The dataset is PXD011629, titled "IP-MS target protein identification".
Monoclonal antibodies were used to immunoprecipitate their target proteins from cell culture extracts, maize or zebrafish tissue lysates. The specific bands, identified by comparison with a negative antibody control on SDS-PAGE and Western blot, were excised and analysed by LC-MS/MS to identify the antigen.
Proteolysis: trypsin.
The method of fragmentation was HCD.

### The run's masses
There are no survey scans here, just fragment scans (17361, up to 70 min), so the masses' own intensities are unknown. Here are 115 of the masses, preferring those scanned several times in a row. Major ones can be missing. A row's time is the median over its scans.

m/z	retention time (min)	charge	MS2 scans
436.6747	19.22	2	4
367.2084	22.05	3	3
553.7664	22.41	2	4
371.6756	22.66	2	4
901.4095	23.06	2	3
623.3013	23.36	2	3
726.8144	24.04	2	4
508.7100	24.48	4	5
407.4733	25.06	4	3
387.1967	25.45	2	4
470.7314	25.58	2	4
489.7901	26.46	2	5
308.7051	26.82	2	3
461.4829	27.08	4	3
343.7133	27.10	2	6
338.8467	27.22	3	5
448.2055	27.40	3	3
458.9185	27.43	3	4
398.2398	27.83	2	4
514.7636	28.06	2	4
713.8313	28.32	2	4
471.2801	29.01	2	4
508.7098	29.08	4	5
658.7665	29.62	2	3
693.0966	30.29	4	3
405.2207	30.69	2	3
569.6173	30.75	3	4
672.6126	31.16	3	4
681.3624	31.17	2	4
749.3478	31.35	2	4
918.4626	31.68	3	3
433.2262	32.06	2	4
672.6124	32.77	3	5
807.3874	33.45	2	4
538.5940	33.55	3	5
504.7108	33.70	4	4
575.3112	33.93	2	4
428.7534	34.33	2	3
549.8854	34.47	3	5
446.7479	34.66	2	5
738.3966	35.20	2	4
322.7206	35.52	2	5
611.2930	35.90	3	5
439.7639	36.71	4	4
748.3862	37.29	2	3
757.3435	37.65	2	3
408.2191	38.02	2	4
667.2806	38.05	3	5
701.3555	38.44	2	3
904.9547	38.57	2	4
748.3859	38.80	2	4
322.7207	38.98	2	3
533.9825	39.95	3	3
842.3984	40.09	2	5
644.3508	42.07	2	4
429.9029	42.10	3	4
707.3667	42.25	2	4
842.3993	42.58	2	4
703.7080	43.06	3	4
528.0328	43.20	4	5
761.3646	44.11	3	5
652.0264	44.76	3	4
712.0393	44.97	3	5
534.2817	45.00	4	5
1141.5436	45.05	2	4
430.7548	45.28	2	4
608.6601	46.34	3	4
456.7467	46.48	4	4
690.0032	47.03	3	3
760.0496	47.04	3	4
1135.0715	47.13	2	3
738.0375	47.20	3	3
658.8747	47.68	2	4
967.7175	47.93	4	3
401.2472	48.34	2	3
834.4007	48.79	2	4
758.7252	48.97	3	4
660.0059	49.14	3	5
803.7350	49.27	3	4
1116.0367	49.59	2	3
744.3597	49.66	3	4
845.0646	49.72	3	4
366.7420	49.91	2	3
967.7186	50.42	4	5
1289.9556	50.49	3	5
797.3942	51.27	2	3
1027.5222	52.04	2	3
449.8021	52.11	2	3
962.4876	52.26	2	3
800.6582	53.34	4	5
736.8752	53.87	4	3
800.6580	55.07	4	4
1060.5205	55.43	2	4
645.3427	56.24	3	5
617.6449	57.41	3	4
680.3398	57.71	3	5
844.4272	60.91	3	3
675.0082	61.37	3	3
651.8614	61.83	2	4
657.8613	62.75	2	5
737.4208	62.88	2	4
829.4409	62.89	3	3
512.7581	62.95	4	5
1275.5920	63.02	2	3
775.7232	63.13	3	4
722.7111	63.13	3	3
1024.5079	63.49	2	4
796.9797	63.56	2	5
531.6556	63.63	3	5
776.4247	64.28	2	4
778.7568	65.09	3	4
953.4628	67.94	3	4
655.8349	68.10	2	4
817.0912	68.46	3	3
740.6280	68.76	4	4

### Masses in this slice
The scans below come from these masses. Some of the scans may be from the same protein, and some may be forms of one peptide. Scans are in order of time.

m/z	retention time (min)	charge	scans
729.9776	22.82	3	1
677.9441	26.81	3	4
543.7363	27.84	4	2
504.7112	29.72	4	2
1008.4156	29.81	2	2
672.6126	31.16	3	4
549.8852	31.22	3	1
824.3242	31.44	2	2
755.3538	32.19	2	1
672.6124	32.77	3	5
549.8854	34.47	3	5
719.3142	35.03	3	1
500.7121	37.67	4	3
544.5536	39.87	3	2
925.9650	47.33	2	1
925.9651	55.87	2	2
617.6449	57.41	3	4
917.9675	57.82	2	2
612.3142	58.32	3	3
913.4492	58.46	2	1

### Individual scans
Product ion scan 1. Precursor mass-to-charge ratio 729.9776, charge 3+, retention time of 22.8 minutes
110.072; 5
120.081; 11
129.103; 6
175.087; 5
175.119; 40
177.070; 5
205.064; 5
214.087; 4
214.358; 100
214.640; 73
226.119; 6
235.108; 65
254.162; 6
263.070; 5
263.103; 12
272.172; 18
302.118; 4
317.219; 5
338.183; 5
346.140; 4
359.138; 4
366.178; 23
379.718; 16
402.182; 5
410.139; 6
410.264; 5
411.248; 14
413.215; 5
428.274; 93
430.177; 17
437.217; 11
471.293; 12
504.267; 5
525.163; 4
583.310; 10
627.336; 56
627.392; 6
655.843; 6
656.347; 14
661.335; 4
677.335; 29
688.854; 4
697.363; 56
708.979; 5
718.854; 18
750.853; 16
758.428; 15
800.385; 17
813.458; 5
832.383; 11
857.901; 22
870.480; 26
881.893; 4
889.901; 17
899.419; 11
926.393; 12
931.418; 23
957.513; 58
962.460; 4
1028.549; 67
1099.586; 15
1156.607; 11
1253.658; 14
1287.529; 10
Suggested sequence: DFM(ox)DYM(ox)GAQHSDSKDPRR (fairly confident, 90%)
From: Ribosomal oxygenase 1 (RIOX1, Q9H6W3, Homo sapiens)
Identified fragments: 428.27 (y3); 214.64 (y3++); 235.11 (a2); 175.12 (y1); 677.34 (y12++); 857.90 (y15-CH4SO++); 718.85 (y13-CH4SO++); 889.90 (y15++); 800.39 (y14-CH4SO++); 750.85 (y13++); 379.72 (y6++); 758.43 (y6); 411.25 (y3-NH3); 263.10 (b2); 832.38 (y14++); 120.08 (immonium F); 410.14 (b3); 110.07 (immonium H); 410.26 (y3-H2O); 525.16 (b4); 346.14 (b3-CH4SO)
Likely also present: M(ox)GPGAASGGERPNLK [z=2] - 205.06 (b2); 302.12 (b3); 359.14 (b4); 430.18 (b5); 471.29 (y4); 627.39 (y5); 813.46 (y7); 870.48 (y8); 957.51 (y9); 1028.55 (y10); 1099.59 (y11); 1156.61 (y12); 1253.66 (y13)

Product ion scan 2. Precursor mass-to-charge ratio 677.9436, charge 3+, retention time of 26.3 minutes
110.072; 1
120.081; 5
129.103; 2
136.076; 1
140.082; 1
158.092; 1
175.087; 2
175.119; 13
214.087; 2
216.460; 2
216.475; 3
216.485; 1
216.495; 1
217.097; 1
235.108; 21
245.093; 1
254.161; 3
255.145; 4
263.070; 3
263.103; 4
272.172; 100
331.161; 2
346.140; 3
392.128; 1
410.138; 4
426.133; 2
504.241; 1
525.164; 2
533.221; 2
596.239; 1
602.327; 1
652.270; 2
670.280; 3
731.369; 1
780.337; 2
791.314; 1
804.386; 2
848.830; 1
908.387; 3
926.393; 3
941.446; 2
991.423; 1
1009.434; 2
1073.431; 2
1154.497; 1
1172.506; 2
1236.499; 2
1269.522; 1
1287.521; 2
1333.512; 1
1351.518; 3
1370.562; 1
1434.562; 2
Against scan 1, this peptide measures about 156.10 Da lighter. Recurring here: that scan's b2, b3, b4 and y1. Shifted by that mass: scan 1's y3 to 272.17 (y2 here), y6 to 602.33 (y5 here).
Suggested sequence: DFM(ox)DYM(ox)GAQHSDSKDPR (confident, 99%)
From: Ribosomal oxygenase 1 (RIOX1, Q9H6W3, Homo sapiens)
Identified fragments: 272.17 (y2); 235.11 (a2); 175.12 (y1); 120.08 (immonium F); 255.15 (y2-NH3); 263.10 (b2); 410.14 (b3); 263.07 (internal M(ox)D); 254.16 (y2-H2O); 346.14 (b3-CH4SO); 941.45 (y8); 525.16 (b4); 331.16 (internal DSK); 426.13 (internal M(ox)DY); 804.39 (y7); 136.08 (immonium Y); 602.33 (y5); 110.07 (immonium H); 158.09 (y1-NH3); 392.13 (b3-H2O); 245.09 (b2-H2O)

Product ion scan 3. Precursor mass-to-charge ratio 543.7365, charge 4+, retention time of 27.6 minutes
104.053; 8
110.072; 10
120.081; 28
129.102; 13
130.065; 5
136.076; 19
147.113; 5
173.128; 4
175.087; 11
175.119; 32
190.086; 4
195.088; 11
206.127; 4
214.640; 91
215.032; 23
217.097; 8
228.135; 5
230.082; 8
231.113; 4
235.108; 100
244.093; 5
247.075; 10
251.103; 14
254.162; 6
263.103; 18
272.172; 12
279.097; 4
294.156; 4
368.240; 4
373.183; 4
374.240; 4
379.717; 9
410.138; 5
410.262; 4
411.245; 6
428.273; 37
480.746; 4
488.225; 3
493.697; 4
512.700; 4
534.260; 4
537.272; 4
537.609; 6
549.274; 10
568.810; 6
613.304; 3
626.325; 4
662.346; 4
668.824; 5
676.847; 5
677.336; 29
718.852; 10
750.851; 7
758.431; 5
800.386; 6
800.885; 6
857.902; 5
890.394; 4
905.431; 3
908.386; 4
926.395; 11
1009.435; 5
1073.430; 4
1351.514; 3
Relative to scan 1, the neutral mass is about 15.99 Da lighter. The peaks in common include that scan's b2, y1, y3, y3++, y6, y6++, y12++ and y13++.
Suggested sequence: DFMDYM(ox)GAQHSDSKDPRR (fairly confident, 85%); else DFM(ox)DYMGAQHSDSKDPRR (doubtful, 15%)
The doubt is over which residue is modified.
From: Ribosomal oxygenase 1 (RIOX1, Q9H6W3, Homo sapiens)
Identified fragments for the leading candidate: 235.11 (a2); 214.64 (y3++); 428.27 (y3); 175.12 (y1); 677.34 (y12++); 120.08 (immonium F); 136.08 (immonium Y); 263.10 (b2); 251.10 (internal DY-CO); 718.85 (y13-CH4SO++); 549.27 (y9++); 110.07 (immonium H); 247.08 (internal MD); 379.72 (y6++); 104.05 (immonium M); 750.85 (y13++); 411.25 (y3-NH3); 254.16 (internal PR); 758.43 (y6); 410.14 (internal MDY); 668.82 (y12-NH3++); 480.75 (y8++); 410.26 (y3-H2O); 206.13 (y3-NH3++); 279.10 (internal DY); 613.30 (y10++)

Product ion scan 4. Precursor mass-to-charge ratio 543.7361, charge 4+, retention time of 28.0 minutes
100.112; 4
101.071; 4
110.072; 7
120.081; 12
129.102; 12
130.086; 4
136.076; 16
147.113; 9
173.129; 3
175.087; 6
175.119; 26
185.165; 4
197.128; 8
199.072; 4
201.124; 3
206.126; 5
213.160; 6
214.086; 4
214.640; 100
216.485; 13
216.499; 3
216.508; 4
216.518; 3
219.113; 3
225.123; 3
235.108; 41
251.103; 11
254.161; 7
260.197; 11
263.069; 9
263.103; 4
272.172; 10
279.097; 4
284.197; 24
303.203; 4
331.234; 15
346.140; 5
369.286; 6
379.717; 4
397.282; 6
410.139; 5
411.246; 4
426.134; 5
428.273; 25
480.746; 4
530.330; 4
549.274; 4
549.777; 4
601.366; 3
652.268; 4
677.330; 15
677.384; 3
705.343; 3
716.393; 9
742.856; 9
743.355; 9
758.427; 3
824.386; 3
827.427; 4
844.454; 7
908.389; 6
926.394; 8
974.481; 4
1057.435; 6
The same precursor as scan 3 and at about the same time. A modification may sit on another residue here, which would move the fragments between the two sites. Shared peaks include scan 3's y1, y3, y3++, y6, y6++, y8++, y9++ and y12++.
Suggested sequence: DFM(ox)DYMGAQHSDSKDPRR (confident, 99%)
From: Ribosomal oxygenase 1 (RIOX1, Q9H6W3, Homo sapiens)
Identified fragments: 214.64 (y3++); 235.11 (a2); 175.12 (y1); 428.27 (y3); 136.08 (immonium Y); 677.33 (y12++); 120.08 (immonium F); 251.10 (internal DY-CO); 743.36 (y13++ isotope); 263.07 (internal M(ox)D); 742.86 (y13++); 110.07 (immonium H); 254.16 (internal PR); 206.13 (y3-NH3++); 410.14 (b3); 426.13 (internal M(ox)DY); 346.14 (b3-CH4SO); 549.78 (y9++ isotope); 411.25 (y3-NH3); 379.72 (y6++); 549.27 (y9++); 480.75 (y8++); 263.10 (b2); 101.07 (immonium Q); 279.10 (internal DY); 758.43 (y6); 824.39 (y14++)

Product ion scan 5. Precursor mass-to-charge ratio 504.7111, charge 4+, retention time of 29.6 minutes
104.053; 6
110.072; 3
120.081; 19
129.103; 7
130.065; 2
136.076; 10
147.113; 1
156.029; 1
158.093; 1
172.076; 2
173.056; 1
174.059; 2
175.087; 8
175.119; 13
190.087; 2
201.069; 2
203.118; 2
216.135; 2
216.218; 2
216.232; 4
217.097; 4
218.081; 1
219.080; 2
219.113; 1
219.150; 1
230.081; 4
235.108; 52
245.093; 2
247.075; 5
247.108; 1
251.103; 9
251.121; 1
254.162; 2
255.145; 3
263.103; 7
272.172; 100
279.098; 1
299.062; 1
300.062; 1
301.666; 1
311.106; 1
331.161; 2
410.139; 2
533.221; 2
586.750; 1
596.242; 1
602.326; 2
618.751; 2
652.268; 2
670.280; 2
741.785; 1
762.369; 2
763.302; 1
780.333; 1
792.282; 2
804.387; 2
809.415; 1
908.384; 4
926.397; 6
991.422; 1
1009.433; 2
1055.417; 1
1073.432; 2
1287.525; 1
Compared with scan 2, the neutral mass is about 15.99 Da lighter. Recurring here: scan 2's b2, b3, y1, y2, y5 and y7.
Suggested sequence: DFM(ox)DYMGAQHSDSKDPR (tentative, 60%); else DFMDYM(ox)GAQHSDSKDPR (doubtful, 30%)
The doubt is over which residue is modified.
From: Ribosomal oxygenase 1 (RIOX1, Q9H6W3, Homo sapiens)
Identified fragments for the leading candidate: 272.17 (y2); 235.11 (a2); 120.08 (immonium F); 175.12 (y1); 136.08 (immonium Y); 251.10 (internal DY-CO); 263.10 (b2); 104.05 (immonium M); 255.15 (y2-NH3); 110.07 (immonium H); 245.09 (b2-H2O); 331.16 (internal DSK); 410.14 (b3); 804.39 (y7); 254.16 (y2-H2O); 216.14 (internal SK); 602.33 (y5); 158.09 (y1-NH3); 279.10 (internal DY); 301.67 (y5++)

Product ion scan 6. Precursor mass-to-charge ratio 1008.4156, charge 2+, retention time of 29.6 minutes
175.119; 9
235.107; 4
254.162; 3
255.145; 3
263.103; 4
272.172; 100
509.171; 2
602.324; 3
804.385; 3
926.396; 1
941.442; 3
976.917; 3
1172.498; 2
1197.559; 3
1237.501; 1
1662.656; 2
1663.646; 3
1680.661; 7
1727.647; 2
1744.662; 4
Against scan 2, this peptide measures about 15.99 Da lighter. The peaks in common include scan 2's b2, y1, y2, y5, y7 and y8. Moved by the same mass: that scan's b4 to 509.17.
Suggested sequence: DFMDYM(ox)GAQHSDSKDPR (fairly confident, 95%)
From: Ribosomal oxygenase 1 (RIOX1, Q9H6W3, Homo sapiens)
Identified fragments: 272.17 (y2); 175.12 (y1); 1680.66 (b15-CH4SO); 263.10 (b2); 1744.66 (b15); 235.11 (a2); 1197.56 (y11); 602.32 (y5); 804.39 (y7); 941.44 (y8); 255.15 (y2-NH3); 254.16 (y2-H2O); 509.17 (b4); 1727.65 (b15-NH3)

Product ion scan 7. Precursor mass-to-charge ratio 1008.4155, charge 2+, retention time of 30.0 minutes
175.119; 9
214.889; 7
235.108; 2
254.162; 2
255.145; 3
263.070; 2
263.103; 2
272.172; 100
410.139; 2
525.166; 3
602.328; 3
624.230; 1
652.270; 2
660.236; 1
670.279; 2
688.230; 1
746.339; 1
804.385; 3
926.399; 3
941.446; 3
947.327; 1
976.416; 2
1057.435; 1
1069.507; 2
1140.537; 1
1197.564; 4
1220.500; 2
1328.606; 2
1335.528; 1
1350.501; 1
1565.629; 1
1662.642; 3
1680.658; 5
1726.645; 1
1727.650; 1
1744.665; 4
The same precursor as scan 6 and at about the same time. A modification may sit on another residue here, which would move the fragments between the two sites. Shared peaks include scan 6's b2, b15, y1, y2, y5, y7, y8 and y11.
Suggested sequence: DFM(ox)DYMGAQHSDSKDPR (confident, 99%)
From: Ribosomal oxygenase 1 (RIOX1, Q9H6W3, Homo sapiens)
Identified fragments: 272.17 (y2); 175.12 (y1); 1680.66 (b15-CH4SO); 1197.56 (y11); 1744.67 (b15); 525.17 (b4); 255.15 (y2-NH3); 941.45 (y8); 602.33 (y5); 804.39 (y7); 410.14 (b3); 976.42 (precursor-CH4SO++); 263.07 (internal M(ox)D); 235.11 (a2); 254.16 (y2-H2O); 1328.61 (y12); 263.10 (b2); 1069.51 (y9); 1727.65 (b15-NH3); 688.23 (b5); 1726.65 (b15-H2O); 1140.54 (y10); 660.24 (a5); 624.23 (b5-CH4SO); 746.34 (y13++); 1565.63 (b14-CH4SO); 1350.50 (b12-CH4SO); 947.33 (b8)

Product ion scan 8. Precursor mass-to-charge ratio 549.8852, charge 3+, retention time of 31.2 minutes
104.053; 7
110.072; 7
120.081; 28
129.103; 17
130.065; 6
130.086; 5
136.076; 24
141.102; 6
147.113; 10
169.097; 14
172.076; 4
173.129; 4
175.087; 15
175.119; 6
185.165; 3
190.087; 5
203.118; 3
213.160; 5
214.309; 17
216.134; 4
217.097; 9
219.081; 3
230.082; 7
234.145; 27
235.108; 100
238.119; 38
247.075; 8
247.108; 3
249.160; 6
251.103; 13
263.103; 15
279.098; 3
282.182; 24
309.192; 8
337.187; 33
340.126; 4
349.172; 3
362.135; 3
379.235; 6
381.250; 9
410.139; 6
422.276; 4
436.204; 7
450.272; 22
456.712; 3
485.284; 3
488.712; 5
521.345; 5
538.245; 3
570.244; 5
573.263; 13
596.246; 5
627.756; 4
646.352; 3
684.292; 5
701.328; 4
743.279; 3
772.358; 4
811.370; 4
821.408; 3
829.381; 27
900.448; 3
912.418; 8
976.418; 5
Against scan 7, the neutral mass is about 368.18 Da lighter. Shared peaks include scan 7's b2. Shifted by that mass: scan 7's y5 to 234.15 (y2 here), y7 to 436.20 (y4 here), y8 to 573.26 (y5 here), y9 to 701.33 (y6 here), y10 to 772.36 (y7 here).
Suggested sequence: DFMDYM(ox)GAQHSDSK (confident, 99%)
From: Ribosomal oxygenase 1 (RIOX1, Q9H6W3, Homo sapiens)
Identified fragments: 235.11 (a2); 120.08 (immonium F); 234.15 (y2); 829.38 (y8); 136.08 (immonium Y); 129.10 (y1-H2O); 175.09 (y3++); 263.10 (b2); 573.26 (y5); 251.10 (internal DY-CO); 147.11 (y1); 247.08 (internal MD); 912.42 (y9-CH4SO); 436.20 (y4); 110.07 (immonium H); 104.05 (immonium M); 410.14 (internal MDY); 684.29 (y6-NH3); 570.24 (y10++); 130.09 (y1-NH3); 488.71 (y9++); 976.42 (y9); 340.13 (internal HSD); 772.36 (y7); 627.76 (y11++); 811.37 (y8-H2O); 701.33 (y6); 216.13 (y2-H2O); 456.71 (y9-CH4SO++); 279.10 (internal DY); 538.25 (y10-CH4SO++); 349.17 (y3); 219.08 (internal MD-CO)

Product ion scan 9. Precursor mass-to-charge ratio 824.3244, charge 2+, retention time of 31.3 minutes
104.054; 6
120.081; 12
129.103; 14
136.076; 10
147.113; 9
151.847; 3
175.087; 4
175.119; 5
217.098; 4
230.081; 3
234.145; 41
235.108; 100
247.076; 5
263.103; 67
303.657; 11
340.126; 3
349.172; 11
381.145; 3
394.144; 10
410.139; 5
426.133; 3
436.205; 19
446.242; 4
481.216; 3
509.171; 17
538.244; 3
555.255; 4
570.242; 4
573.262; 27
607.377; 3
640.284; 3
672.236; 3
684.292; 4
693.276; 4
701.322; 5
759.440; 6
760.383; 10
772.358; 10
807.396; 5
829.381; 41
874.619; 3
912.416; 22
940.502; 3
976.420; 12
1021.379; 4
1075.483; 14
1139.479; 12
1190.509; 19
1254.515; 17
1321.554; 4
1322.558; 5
Same neutral mass as scan 8, at another charge and at about the same time. The peaks in common include that scan's y3, y4, y5, y6, y7, y8, y9 and y10++.
Suggested sequence: DFMDYM(ox)GAQHSDSK (confident, 99%)
From: Ribosomal oxygenase 1 (RIOX1, Q9H6W3, Homo sapiens)
Identified fragments: 235.11 (a2); 263.10 (b2); 829.38 (y8); 234.15 (y2); 573.26 (y5); 912.42 (y9-CH4SO); 1190.51 (y11-CH4SO); 436.21 (y4); 509.17 (b4); 1254.52 (y11); 1075.48 (y10-CH4SO); 129.10 (y1-H2O); 120.08 (immonium F); 1139.48 (y10); 976.42 (y9); 349.17 (y3); 394.14 (b3); 136.08 (immonium Y); 772.36 (y7); 147.11 (y1); 104.05 (immonium M); 247.08 (internal MD); 410.14 (internal MDY); 701.32 (y6); 1322.56 (y12-CH4SO isotope); 693.28 (y12++); 570.24 (y10++); 555.26 (y5-H2O); 684.29 (y6-NH3); 1321.55 (y12-CH4SO); 426.13 (internal DYM(ox)); 538.24 (y10-CH4SO++); 672.24 (b5); 340.13 (internal HSD)

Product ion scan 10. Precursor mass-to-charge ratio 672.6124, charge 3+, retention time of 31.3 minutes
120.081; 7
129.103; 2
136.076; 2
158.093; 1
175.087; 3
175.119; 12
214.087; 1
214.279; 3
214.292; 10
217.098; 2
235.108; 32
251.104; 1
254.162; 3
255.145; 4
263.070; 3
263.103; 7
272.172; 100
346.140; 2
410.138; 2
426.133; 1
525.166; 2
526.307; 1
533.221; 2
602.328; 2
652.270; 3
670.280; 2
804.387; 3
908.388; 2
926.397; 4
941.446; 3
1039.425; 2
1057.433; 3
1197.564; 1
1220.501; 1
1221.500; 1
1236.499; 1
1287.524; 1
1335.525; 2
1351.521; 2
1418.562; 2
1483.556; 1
Same neutral mass as scan 7, at another charge. The peaks in common include that scan's b3, b4, y1, y2, y5, y7, y8 and y11.
Suggested sequence: DFM(ox)DYMGAQHSDSKDPR (confident, 98%)
From: Ribosomal oxygenase 1 (RIOX1, Q9H6W3, Homo sapiens)
Identified fragments: 272.17 (y2); 235.11 (a2); 175.12 (y1); 263.10 (b2); 120.08 (immonium F); 255.15 (y2-NH3); 263.07 (internal M(ox)D); 941.45 (y8); 804.39 (y7); 254.16 (y2-H2O); 136.08 (immonium Y); 410.14 (b3); 525.17 (b4); 602.33 (y5); 346.14 (b3-CH4SO); 158.09 (y1-NH3); 426.13 (internal M(ox)DY); 1197.56 (y11)

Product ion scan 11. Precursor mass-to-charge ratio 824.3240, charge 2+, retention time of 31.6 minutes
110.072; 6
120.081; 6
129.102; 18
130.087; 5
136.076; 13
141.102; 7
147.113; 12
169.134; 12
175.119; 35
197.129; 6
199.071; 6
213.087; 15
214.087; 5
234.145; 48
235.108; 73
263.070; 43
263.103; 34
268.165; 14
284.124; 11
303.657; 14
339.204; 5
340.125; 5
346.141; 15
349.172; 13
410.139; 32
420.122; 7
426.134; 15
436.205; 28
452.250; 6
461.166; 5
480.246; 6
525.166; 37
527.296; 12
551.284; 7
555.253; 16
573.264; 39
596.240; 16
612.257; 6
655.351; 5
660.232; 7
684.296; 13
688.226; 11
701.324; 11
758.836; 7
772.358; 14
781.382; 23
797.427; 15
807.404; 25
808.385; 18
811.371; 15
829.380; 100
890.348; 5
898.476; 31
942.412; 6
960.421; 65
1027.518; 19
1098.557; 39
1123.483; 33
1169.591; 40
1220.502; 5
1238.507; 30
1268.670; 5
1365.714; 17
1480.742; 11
The same neutral mass as scan 8, in a different charge state and at about the same time. A modification may sit on another residue here, which would move the fragments between the two sites. The peaks in common include that scan's y1, y2, y3, y4, y5, y6, y7 and y8.
Suggested sequence: DFM(ox)DYMGAQHSDSK (confident, 99%)
From: Ribosomal oxygenase 1 (RIOX1, Q9H6W3, Homo sapiens)
Identified fragments: 829.38 (y8); 235.11 (a2); 960.42 (y9); 234.15 (y2); 263.07 (internal M(ox)D); 573.26 (y5); 525.17 (b4); 263.10 (b2); 1123.48 (y10); 410.14 (b3); 1238.51 (y11); 436.21 (y4); 129.10 (y1-H2O); 555.25 (y5-H2O); 426.13 (internal M(ox)DY); 811.37 (y8-H2O); 346.14 (b3-CH4SO); 772.36 (y7); 684.30 (y6-NH3); 349.17 (y3); 136.08 (immonium Y); 147.11 (y1); 688.23 (b5); 701.32 (y6); 660.23 (a5); 120.08 (immonium F); 942.41 (y9-H2O); 110.07 (immonium H); 1220.50 (y11-H2O); 340.13 (internal HSD); 461.17 (b4-CH4SO); 130.09 (y1-NH3)

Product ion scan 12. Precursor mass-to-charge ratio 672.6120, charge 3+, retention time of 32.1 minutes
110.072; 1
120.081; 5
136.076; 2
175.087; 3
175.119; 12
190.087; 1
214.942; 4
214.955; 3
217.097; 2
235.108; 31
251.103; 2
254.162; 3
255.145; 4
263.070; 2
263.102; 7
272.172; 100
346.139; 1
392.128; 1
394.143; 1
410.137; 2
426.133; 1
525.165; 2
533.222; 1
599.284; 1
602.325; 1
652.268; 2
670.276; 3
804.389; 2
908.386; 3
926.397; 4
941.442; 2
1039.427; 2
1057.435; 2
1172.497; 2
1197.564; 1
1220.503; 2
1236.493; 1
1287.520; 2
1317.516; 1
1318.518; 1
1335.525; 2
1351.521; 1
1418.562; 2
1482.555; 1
The same precursor as scan 10. The peaks in common include scan 10's b3, b4, y1, y2, y5, y7, y8 and y11.
Suggested sequence: DFM(ox)DYMGAQHSDSKDPR (fairly confident, 95%)
From: Ribosomal oxygenase 1 (RIOX1, Q9H6W3, Homo sapiens)
Identified fragments: 272.17 (y2); 235.11 (a2); 175.12 (y1); 263.10 (b2); 120.08 (immonium F); 255.15 (y2-NH3); 254.16 (y2-H2O); 410.14 (b3); 941.44 (y8); 804.39 (y7); 136.08 (immonium Y); 263.07 (internal M(ox)D); 525.17 (b4); 426.13 (internal M(ox)DY); 599.28 (y11++); 602.33 (y5); 110.07 (immonium H); 346.14 (b3-CH4SO); 392.13 (b3-H2O); 1197.56 (y11)

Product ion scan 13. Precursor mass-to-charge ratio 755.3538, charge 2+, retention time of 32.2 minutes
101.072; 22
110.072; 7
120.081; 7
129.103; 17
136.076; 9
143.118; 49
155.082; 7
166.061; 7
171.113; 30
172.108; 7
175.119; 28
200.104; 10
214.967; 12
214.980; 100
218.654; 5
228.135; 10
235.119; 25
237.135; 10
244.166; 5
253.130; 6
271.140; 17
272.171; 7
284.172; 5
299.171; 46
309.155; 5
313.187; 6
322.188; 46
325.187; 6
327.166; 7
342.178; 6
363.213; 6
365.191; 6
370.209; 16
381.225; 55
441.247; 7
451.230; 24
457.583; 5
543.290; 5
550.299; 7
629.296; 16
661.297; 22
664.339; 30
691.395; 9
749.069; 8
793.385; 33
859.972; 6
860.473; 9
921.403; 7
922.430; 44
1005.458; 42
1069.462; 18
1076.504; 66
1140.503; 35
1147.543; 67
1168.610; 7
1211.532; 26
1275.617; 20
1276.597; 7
Suggested sequence: AVQAAM(ox)EENVEFR (confident, 99%)
From: Ribosomal oxygenase 1 (RIOX1, Q9H6W3, Homo sapiens)
Identified fragments: 1147.54 (y10-CH4SO); 1076.50 (y9-CH4SO); 143.12 (a2); 322.19 (y2); 299.17 (b3); 922.43 (y7); 1005.46 (y8-CH4SO); 1140.50 (y9); 793.39 (y6); 171.11 (b2); 664.34 (y5); 175.12 (y1); 1211.53 (y10); 451.23 (y3); 661.30 (y11-H2O++); 101.07 (immonium Q); 1069.46 (y8); 271.14 (internal QAA); 370.21 (b4); 200.10 (internal QA); 228.14 (internal VQ); 120.08 (immonium F); 550.30 (y4); 441.25 (b5); 172.11 (internal QA-CO)

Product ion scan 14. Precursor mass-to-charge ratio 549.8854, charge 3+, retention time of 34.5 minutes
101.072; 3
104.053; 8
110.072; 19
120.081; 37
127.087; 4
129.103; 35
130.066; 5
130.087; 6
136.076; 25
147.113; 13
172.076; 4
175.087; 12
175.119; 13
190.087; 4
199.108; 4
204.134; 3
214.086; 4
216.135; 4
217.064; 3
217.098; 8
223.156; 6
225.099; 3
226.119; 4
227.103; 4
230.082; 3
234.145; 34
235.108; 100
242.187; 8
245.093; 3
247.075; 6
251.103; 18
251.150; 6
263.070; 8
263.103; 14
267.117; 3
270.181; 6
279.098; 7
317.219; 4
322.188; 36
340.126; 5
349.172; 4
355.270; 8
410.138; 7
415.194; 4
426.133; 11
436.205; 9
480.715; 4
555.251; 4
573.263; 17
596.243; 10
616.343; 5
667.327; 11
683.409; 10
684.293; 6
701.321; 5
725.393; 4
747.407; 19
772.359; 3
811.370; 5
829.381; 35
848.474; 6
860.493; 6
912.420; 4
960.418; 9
The same neutral mass as scan 9, in a different charge state, but 3 min later. A modification may sit on another residue here, which would move the fragments between the two sites. Shared peaks include that scan's y1, y2, y3, y4, y5, y6, y7 and y8.
Suggested sequence: DFM(ox)DYMGAQHSDSK (confident, 99%)
From: Ribosomal oxygenase 1 (RIOX1, Q9H6W3, Homo sapiens)
Identified fragments: 235.11 (a2); 120.08 (immonium F); 129.10 (y1-H2O); 829.38 (y8); 234.15 (y2); 136.08 (immonium Y); 110.07 (immonium H); 251.10 (internal DY-CO); 573.26 (y5); 263.10 (b2); 147.11 (y1); 175.09 (y3++); 426.13 (internal M(ox)DY); 436.21 (y4); 960.42 (y9); 104.05 (immonium M); 263.07 (internal M(ox)D); 279.10 (internal DY); 410.14 (b3); 130.09 (y1-NH3); 684.29 (y6-NH3); 701.32 (y6); 811.37 (y8-H2O); 340.13 (internal HSD); 480.72 (y9++); 216.14 (y2-H2O); 349.17 (y3); 555.25 (y5-H2O); 415.19 (y8++); 225.10 (internal HS); 245.09 (b2-H2O); 101.07 (immonium Q); 772.36 (y7)

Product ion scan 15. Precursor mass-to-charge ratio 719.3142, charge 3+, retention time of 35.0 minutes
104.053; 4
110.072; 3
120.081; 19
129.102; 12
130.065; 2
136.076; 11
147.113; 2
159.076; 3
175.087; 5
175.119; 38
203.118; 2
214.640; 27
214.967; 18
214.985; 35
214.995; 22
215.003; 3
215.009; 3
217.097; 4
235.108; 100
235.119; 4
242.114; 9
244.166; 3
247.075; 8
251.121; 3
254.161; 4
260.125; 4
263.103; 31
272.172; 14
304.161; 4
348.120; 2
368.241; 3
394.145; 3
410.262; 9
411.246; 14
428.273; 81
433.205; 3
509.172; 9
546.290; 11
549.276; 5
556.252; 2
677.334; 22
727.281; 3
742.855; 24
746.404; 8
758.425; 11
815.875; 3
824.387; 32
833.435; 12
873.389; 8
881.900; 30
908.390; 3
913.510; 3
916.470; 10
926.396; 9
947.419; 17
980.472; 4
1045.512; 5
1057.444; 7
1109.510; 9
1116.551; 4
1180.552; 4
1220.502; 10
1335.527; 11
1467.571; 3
Against scan 4, the neutral mass is about 15.99 Da lighter. The peaks in common include scan 4's y1, y3, y3++, y6, y9++, y12++, y13++ and y14++. Shifted by that mass: that scan's b3 to 394.15.
Suggested sequence: DFMDYMGAQHSDSKDPRR (confident, 99%)
From: Ribosomal oxygenase 1 (RIOX1, Q9H6W3, Homo sapiens)
Identified fragments: 235.11 (a2); 428.27 (y3); 175.12 (y1); 824.39 (y14++); 263.10 (b2); 881.90 (y15++); 214.64 (y3++); 742.86 (y13++); 677.33 (y12++); 120.08 (immonium F); 947.42 (y16++); 411.25 (y3-NH3); 758.43 (y6); 136.08 (immonium Y); 509.17 (b4); 410.26 (y3-H2O); 247.08 (internal MD); 873.39 (y15-NH3++); 549.28 (y9++); 254.16 (internal PR); 104.05 (immonium M); 110.07 (immonium H); 815.88 (y14-NH3++); 394.15 (b3)

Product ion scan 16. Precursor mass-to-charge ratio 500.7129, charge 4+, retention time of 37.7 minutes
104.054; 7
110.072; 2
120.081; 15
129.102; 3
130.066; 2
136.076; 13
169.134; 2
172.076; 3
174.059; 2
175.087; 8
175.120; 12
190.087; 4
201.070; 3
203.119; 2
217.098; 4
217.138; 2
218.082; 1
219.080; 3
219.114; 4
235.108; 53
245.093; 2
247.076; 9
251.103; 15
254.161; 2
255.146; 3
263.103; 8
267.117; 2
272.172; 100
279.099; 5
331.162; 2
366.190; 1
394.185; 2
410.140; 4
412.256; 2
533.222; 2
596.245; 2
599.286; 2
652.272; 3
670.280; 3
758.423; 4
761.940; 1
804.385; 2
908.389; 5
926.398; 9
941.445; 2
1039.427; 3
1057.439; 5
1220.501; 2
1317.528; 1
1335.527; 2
Against scan 12, the neutral mass is about 15.99 Da lighter. Recurring here: scan 12's b2, y1, y2, y7, y8 and y11++.
Suggested sequence: DFMDYMGAQHSDSKDPR (fairly confident, 90%)
From: Ribosomal oxygenase 1 (RIOX1, Q9H6W3, Homo sapiens)
Identified fragments: 272.17 (y2); 235.11 (a2); 120.08 (immonium F); 251.10 (internal DY-CO); 136.08 (immonium Y); 175.12 (y1); 247.08 (internal MD); 263.10 (b2); 104.05 (immonium M); 279.10 (internal DY); 410.14 (internal MDY); 255.15 (y2-NH3); 219.08 (internal MD-CO); 804.39 (y7); 245.09 (b2-H2O); 254.16 (y2-H2O); 110.07 (immonium H); 599.29 (y11++); 941.45 (y8); 331.16 (internal DSK); 394.19 (y7-NH3++)

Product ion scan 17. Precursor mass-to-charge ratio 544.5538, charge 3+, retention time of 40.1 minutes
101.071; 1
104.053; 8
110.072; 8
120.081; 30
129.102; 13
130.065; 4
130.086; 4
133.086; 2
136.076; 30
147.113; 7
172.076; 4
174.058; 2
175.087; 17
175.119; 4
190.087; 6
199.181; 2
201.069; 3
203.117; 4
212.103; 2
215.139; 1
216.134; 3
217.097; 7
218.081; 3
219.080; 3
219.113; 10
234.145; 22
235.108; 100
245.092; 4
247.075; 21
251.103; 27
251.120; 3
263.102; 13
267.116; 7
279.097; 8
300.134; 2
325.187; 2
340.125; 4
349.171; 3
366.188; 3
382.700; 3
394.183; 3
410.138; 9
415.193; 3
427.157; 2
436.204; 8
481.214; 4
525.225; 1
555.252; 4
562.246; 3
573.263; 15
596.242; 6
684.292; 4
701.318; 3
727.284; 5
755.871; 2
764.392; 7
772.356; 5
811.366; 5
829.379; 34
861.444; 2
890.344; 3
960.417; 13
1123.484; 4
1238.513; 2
Relative to scan 11, the neutral mass is about 15.99 Da lighter. The peaks in common include scan 11's y4, y5, y6, y7, y8, y9, y10 and y11.
Suggested sequence: DFMDYMGAQHSDSK (confident, 99%)
From: Ribosomal oxygenase 1 (RIOX1, Q9H6W3, Homo sapiens)
Identified fragments: 235.11 (a2); 829.38 (y8); 136.08 (immonium Y); 120.08 (immonium F); 251.10 (internal DY-CO); 234.15 (y2); 247.08 (internal MD); 175.09 (y3++); 573.26 (y5); 263.10 (b2); 960.42 (y9); 129.10 (y1-H2O); 410.14 (internal MDY); 279.10 (internal DY); 104.05 (immonium M); 436.20 (y4); 110.07 (immonium H); 147.11 (y1); 772.36 (y7); 811.37 (y8-H2O); 245.09 (b2-H2O); 340.13 (internal HSD); 684.29 (y6-NH3); 555.25 (y5-H2O); 130.09 (y1-NH3); 1123.48 (y10); 394.18 (internal GAQH); 216.13 (y2-H2O); 219.08 (internal MD-CO); 701.32 (y6); 349.17 (y3); 415.19 (y8++); 562.25 (y10++); 427.16 (internal HSDS); 1238.51 (y11); 101.07 (immonium Q)

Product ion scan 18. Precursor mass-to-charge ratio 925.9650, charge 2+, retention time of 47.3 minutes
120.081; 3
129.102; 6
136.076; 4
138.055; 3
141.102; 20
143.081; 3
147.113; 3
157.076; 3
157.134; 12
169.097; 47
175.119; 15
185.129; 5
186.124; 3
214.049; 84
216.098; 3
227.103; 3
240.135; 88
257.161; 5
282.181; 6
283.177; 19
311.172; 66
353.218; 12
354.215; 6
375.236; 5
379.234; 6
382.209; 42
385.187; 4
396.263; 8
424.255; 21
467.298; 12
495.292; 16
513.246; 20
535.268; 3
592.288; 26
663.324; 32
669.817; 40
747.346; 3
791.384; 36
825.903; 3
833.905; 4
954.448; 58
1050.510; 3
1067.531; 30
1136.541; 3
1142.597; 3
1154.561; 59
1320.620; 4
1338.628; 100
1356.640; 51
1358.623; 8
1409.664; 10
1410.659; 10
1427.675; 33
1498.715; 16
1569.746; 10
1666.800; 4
Suggested sequence: ALPAAAW(ox)SLYQAGC(cam)SLR (fairly confident, 90%)
From: Ribosomal oxygenase 1 (RIOX1, Q9H6W3, Homo sapiens)
Identified fragments: 1338.63 (y11-H2O); 240.14 (internal PAA); 311.17 (internal PAAA); 1154.56 (y10); 954.45 (y8); 1356.64 (y11); 169.10 (internal PA); 669.82 (y11-H2O++); 791.38 (y7); 1427.68 (y12); 663.32 (y6); 1067.53 (y9); 592.29 (y5); 424.26 (b5); 513.25 (internal PAAAW(ox)); 141.10 (internal PA-CO); 1498.72 (y13); 495.29 (b6); 175.12 (y1); 157.13 (a2); 353.22 (b4); 467.30 (a6); 1569.75 (y14); 1410.66 (y12-NH3); 1409.66 (y12-H2O); 396.26 (a5); 282.18 (b3); 375.24 (y3); 185.13 (b2); 1666.80 (y15); 833.91 (y15++); 136.08 (immonium Y); 1050.51 (y9-NH3); 535.27 (y4); 143.08 (internal AA)

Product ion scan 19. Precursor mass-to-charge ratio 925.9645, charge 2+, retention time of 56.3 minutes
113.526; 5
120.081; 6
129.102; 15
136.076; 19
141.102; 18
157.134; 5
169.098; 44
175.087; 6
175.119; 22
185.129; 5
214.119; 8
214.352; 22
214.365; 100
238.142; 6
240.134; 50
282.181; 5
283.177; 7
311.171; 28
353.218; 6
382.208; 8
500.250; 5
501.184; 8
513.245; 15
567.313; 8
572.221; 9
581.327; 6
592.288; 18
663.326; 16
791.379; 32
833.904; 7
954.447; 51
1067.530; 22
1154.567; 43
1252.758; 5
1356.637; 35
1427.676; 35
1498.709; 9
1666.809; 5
The same precursor as scan 18, but 9 min later. The peaks in common include that scan's y8, y9, y10, y11, y12, y13, y15 and y15++.
Suggested sequence: ALPAAAW(ox)SLYQAGC(cam)SLR (fairly confident, 90%)
From: Ribosomal oxygenase 1 (RIOX1, Q9H6W3, Homo sapiens)
Identified fragments: 954.45 (y8); 240.13 (internal PAA); 169.10 (internal PA); 1154.57 (y10); 1427.68 (y12); 1356.64 (y11); 791.38 (y7); 311.17 (internal PAAA); 1067.53 (y9); 175.12 (y1); 136.08 (immonium Y); 141.10 (internal PA-CO); 592.29 (y5); 663.33 (y6); 513.25 (internal PAAAW(ox)); 1498.71 (y13); 214.12 (internal AAA); 833.90 (y15++); 353.22 (b4); 157.13 (a2); 1666.81 (y15); 185.13 (b2); 282.18 (b3)

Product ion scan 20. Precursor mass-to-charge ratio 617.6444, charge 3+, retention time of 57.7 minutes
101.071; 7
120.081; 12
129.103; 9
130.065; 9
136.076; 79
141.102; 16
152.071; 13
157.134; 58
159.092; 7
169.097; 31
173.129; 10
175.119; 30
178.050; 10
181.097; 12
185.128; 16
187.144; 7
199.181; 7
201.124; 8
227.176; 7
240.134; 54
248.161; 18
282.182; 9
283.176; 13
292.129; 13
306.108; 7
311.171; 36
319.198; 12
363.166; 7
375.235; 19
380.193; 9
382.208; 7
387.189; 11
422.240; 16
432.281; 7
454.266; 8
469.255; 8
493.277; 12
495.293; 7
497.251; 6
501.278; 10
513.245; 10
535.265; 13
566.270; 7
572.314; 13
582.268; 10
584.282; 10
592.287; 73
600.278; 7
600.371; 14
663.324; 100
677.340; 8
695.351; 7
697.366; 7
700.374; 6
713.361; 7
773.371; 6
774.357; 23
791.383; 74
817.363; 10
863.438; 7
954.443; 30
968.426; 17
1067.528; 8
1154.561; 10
Same neutral mass as scan 19, in a different charge state. Shared peaks include scan 19's b3, y1, y5, y6, y7, y8, y9 and y10.
Suggested sequence: ALPAAAW(ox)SLYQAGC(cam)SLR (leaning, 75%)
From: Ribosomal oxygenase 1 (RIOX1, Q9H6W3, Homo sapiens), if the peptide is right
Identified fragments: 663.32 (y6); 136.08 (immonium Y); 791.38 (y7); 592.29 (y5); 157.13 (a2); 240.13 (internal PAA); 311.17 (internal PAAA); 169.10 (internal PA); 175.12 (y1); 954.44 (y8); 774.36 (y7-NH3); 375.24 (y3); 141.10 (internal PA-CO); 185.13 (b2); 292.13 (internal YQ); 535.27 (y4); 387.19 (y7-H2O++); 1154.56 (y10); 173.13 (internal SL-CO); 513.25 (internal PAAAW(ox)); 282.18 (b3); 1067.53 (y9); 201.12 (internal SL); 600.28 (internal PAAAW(ox)S); 697.37 (b7); 101.07 (immonium Q); 159.09 (immonium W); 495.29 (b6); 363.17 (internal YQA); 773.37 (y7-H2O)

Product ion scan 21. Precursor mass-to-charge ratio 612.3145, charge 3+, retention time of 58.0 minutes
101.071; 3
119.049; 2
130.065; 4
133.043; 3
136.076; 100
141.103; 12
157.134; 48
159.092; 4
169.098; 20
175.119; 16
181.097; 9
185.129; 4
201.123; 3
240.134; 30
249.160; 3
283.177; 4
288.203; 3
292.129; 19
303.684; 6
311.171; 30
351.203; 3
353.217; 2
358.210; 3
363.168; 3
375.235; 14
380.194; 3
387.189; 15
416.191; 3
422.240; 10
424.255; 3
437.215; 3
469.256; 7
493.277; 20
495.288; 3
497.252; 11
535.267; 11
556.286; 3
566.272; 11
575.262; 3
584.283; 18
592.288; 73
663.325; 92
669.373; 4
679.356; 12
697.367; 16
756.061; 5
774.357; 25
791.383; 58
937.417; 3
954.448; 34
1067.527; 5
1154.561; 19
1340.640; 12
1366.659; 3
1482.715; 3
Compared with scan 19, this peptide measures about 15.99 Da lighter. Shared peaks include that scan's b4, y1, y5, y6, y7, y8, y9 and y10. Shifted by that mass: that scan's y11 to 1340.64, y13 to 1482.72.
Suggested sequence: ALPAAAWSLYQAGC(cam)SLR (confident, 99%)
From: Ribosomal oxygenase 1 (RIOX1, Q9H6W3, Homo sapiens)
Identified fragments: 136.08 (immonium Y); 663.33 (y6); 592.29 (y5); 791.38 (y7); 157.13 (a2); 954.45 (y8); 240.13 (internal PAA); 311.17 (internal PAAA); 774.36 (y7-NH3); 169.10 (internal PA); 292.13 (internal YQ); 1154.56 (y10); 584.28 (internal PAAAWS); 175.12 (y1); 387.19 (y7-H2O++); 375.24 (y3); 141.10 (internal PA-CO); 1340.64 (y11); 497.25 (internal PAAAW); 535.27 (y4); 1067.53 (y9); 159.09 (immonium W); 185.13 (b2); 424.26 (b5); 288.20 (y2); 495.29 (b6); 1482.72 (y13); 101.07 (immonium Q); 575.26 (y5-NH3); 937.42 (y8-NH3); 358.21 (y3-NH3); 133.04 (immonium C(cam)); 201.12 (internal SL); 416.19 (internal AAWS); 363.17 (internal YQA); 353.22 (b4)

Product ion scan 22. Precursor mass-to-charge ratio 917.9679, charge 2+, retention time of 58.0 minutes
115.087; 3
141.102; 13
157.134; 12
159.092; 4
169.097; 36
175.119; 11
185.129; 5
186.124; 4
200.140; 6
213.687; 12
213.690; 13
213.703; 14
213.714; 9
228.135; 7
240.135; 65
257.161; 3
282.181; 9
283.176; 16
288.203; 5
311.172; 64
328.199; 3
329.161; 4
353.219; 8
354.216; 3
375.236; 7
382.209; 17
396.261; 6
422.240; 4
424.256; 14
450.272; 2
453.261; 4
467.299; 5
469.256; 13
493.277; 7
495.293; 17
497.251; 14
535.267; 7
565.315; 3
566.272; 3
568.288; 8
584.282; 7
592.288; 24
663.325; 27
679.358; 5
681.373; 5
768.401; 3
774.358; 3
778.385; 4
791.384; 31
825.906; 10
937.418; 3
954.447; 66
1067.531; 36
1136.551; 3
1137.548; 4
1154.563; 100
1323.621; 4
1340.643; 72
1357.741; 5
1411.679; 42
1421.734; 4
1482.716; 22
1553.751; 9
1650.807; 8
The same neutral mass as scan 21, at another charge and at about the same time. Shared peaks include scan 21's y5, y6, y7, y8, y9, y10, y11 and y13.
Suggested sequence: ALPAAAWSLYQAGC(cam)SLR (confident, 99%)
From: Ribosomal oxygenase 1 (RIOX1, Q9H6W3, Homo sapiens)
Identified fragments: 1154.56 (y10); 1340.64 (y11); 954.45 (y8); 240.14 (internal PAA); 311.17 (internal PAAA); 1411.68 (y12); 1067.53 (y9); 169.10 (internal PA); 791.38 (y7); 663.33 (y6); 592.29 (y5); 1482.72 (y13); 495.29 (b6); 424.26 (b5); 497.25 (internal PAAAW); 141.10 (internal PA-CO); 157.13 (a2); 175.12 (y1); 825.91 (y15++); 1553.75 (y14); 282.18 (b3); 353.22 (b4); 1650.81 (y15); 375.24 (y3); 535.27 (y4); 584.28 (internal PAAAWS); 396.26 (a5); 185.13 (b2); 467.30 (a6); 681.37 (b7); 288.20 (y2); 1323.62 (y11-NH3); 329.16 (internal AAW); 159.09 (immonium W); 937.42 (y8-NH3); 768.40 (b8); 774.36 (y7-NH3); 1136.55 (y10-H2O)

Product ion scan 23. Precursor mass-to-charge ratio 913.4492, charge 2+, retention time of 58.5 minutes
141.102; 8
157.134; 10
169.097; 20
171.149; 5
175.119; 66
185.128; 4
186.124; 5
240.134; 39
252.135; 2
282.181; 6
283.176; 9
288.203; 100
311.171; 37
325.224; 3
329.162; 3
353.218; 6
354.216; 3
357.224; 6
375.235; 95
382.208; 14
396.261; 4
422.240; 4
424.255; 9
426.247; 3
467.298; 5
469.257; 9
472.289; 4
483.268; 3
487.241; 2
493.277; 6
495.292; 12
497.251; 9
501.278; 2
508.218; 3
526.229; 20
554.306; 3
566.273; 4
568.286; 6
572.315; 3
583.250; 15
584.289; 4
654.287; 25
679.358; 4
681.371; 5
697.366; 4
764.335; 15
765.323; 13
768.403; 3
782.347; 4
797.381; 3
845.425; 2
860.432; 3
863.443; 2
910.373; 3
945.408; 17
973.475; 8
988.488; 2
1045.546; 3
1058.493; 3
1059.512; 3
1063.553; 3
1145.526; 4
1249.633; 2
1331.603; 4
Compared with scan 22, the neutral mass is about 9.04 Da lighter. The peaks in common include scan 22's b4, b5, b6, b7, b8, y1, y2 and y3. Shifted by that mass: scan 22's y4 to 526.23, y5 to 583.25, y6 to 654.29, y7 to 782.35, y8 to 945.41.
Suggested sequence: ALPAAAWSLYQAGC(triox)SLR (fairly confident, 90%)
From: Ribosomal oxygenase 1 (RIOX1, Q9H6W3, Homo sapiens)
Identified fragments: 288.20 (y2); 375.24 (y3); 175.12 (y1); 240.13 (internal PAA); 311.17 (internal PAAA); 654.29 (y6); 169.10 (internal PA); 526.23 (y4); 945.41 (y8); 583.25 (y5); 764.34 (y7-H2O); 765.32 (y7-NH3); 495.29 (b6); 157.13 (a2); 497.25 (internal PAAAW); 424.26 (b5); 141.10 (internal PA-CO); 353.22 (b4); 282.18 (b3); 357.22 (y3-H2O); 681.37 (b7); 467.30 (a6); 1145.53 (y10); 396.26 (a5); 782.35 (y7); 1331.60 (y11); 185.13 (b2); 1058.49 (y9); 508.22 (y4-H2O); 329.16 (internal AAW); 325.22 (a4); 768.40 (b8)

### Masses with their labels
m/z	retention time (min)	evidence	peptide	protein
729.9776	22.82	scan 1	DFM(ox)DYM(ox)GAQHSDSKDPRR	RIOX1
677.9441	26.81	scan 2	DFM(ox)DYM(ox)GAQHSDSKDPR	RIOX1
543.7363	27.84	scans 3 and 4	DFM(ox)DYMGAQHSDSKDPRR	RIOX1
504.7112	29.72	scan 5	DFM(ox)DYMGAQHSDSKDPR (site uncertain)	RIOX1
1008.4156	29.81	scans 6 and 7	DFM(ox)DYMGAQHSDSKDPR	RIOX1
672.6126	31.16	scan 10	DFM(ox)DYMGAQHSDSKDPR	RIOX1
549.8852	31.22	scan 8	DFMDYM(ox)GAQHSDSK	RIOX1
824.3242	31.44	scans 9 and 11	DFM(ox)DYMGAQHSDSK	RIOX1
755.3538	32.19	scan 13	AVQAAM(ox)EENVEFR	RIOX1
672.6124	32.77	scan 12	DFM(ox)DYMGAQHSDSKDPR	RIOX1
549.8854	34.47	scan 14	DFM(ox)DYMGAQHSDSK	RIOX1
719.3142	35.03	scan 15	DFMDYMGAQHSDSKDPRR	RIOX1
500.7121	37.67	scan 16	DFMDYMGAQHSDSKDPR	RIOX1
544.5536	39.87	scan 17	DFMDYMGAQHSDSK	RIOX1
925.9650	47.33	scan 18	ALPAAAW(ox)SLYQAGC(cam)SLR	RIOX1
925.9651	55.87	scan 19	ALPAAAW(ox)SLYQAGC(cam)SLR	RIOX1
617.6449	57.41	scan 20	ALPAAAW(ox)SLYQAGC(cam)SLR (uncertain)	RIOX1, if the peptide is right
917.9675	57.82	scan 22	ALPAAAWSLYQAGC(cam)SLR	RIOX1
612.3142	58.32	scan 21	ALPAAAWSLYQAGC(cam)SLR	RIOX1
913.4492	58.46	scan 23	ALPAAAWSLYQAGC(triox)SLR	RIOX1

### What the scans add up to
- Scans 1, 2, 3, 4, 5, 6, 7, 8, 9, 10, 11, 12, 13, 14, 15, 16, 17, 18, 19, 21, 22 and 23: 5 peptides of Ribosomal oxygenase 1 (RIOX1, Q9H6W3, Homo sapiens). These scans cover residues 281-297, 439-451 and 457-474 of its 641 residues. Scan 20 may belong here too.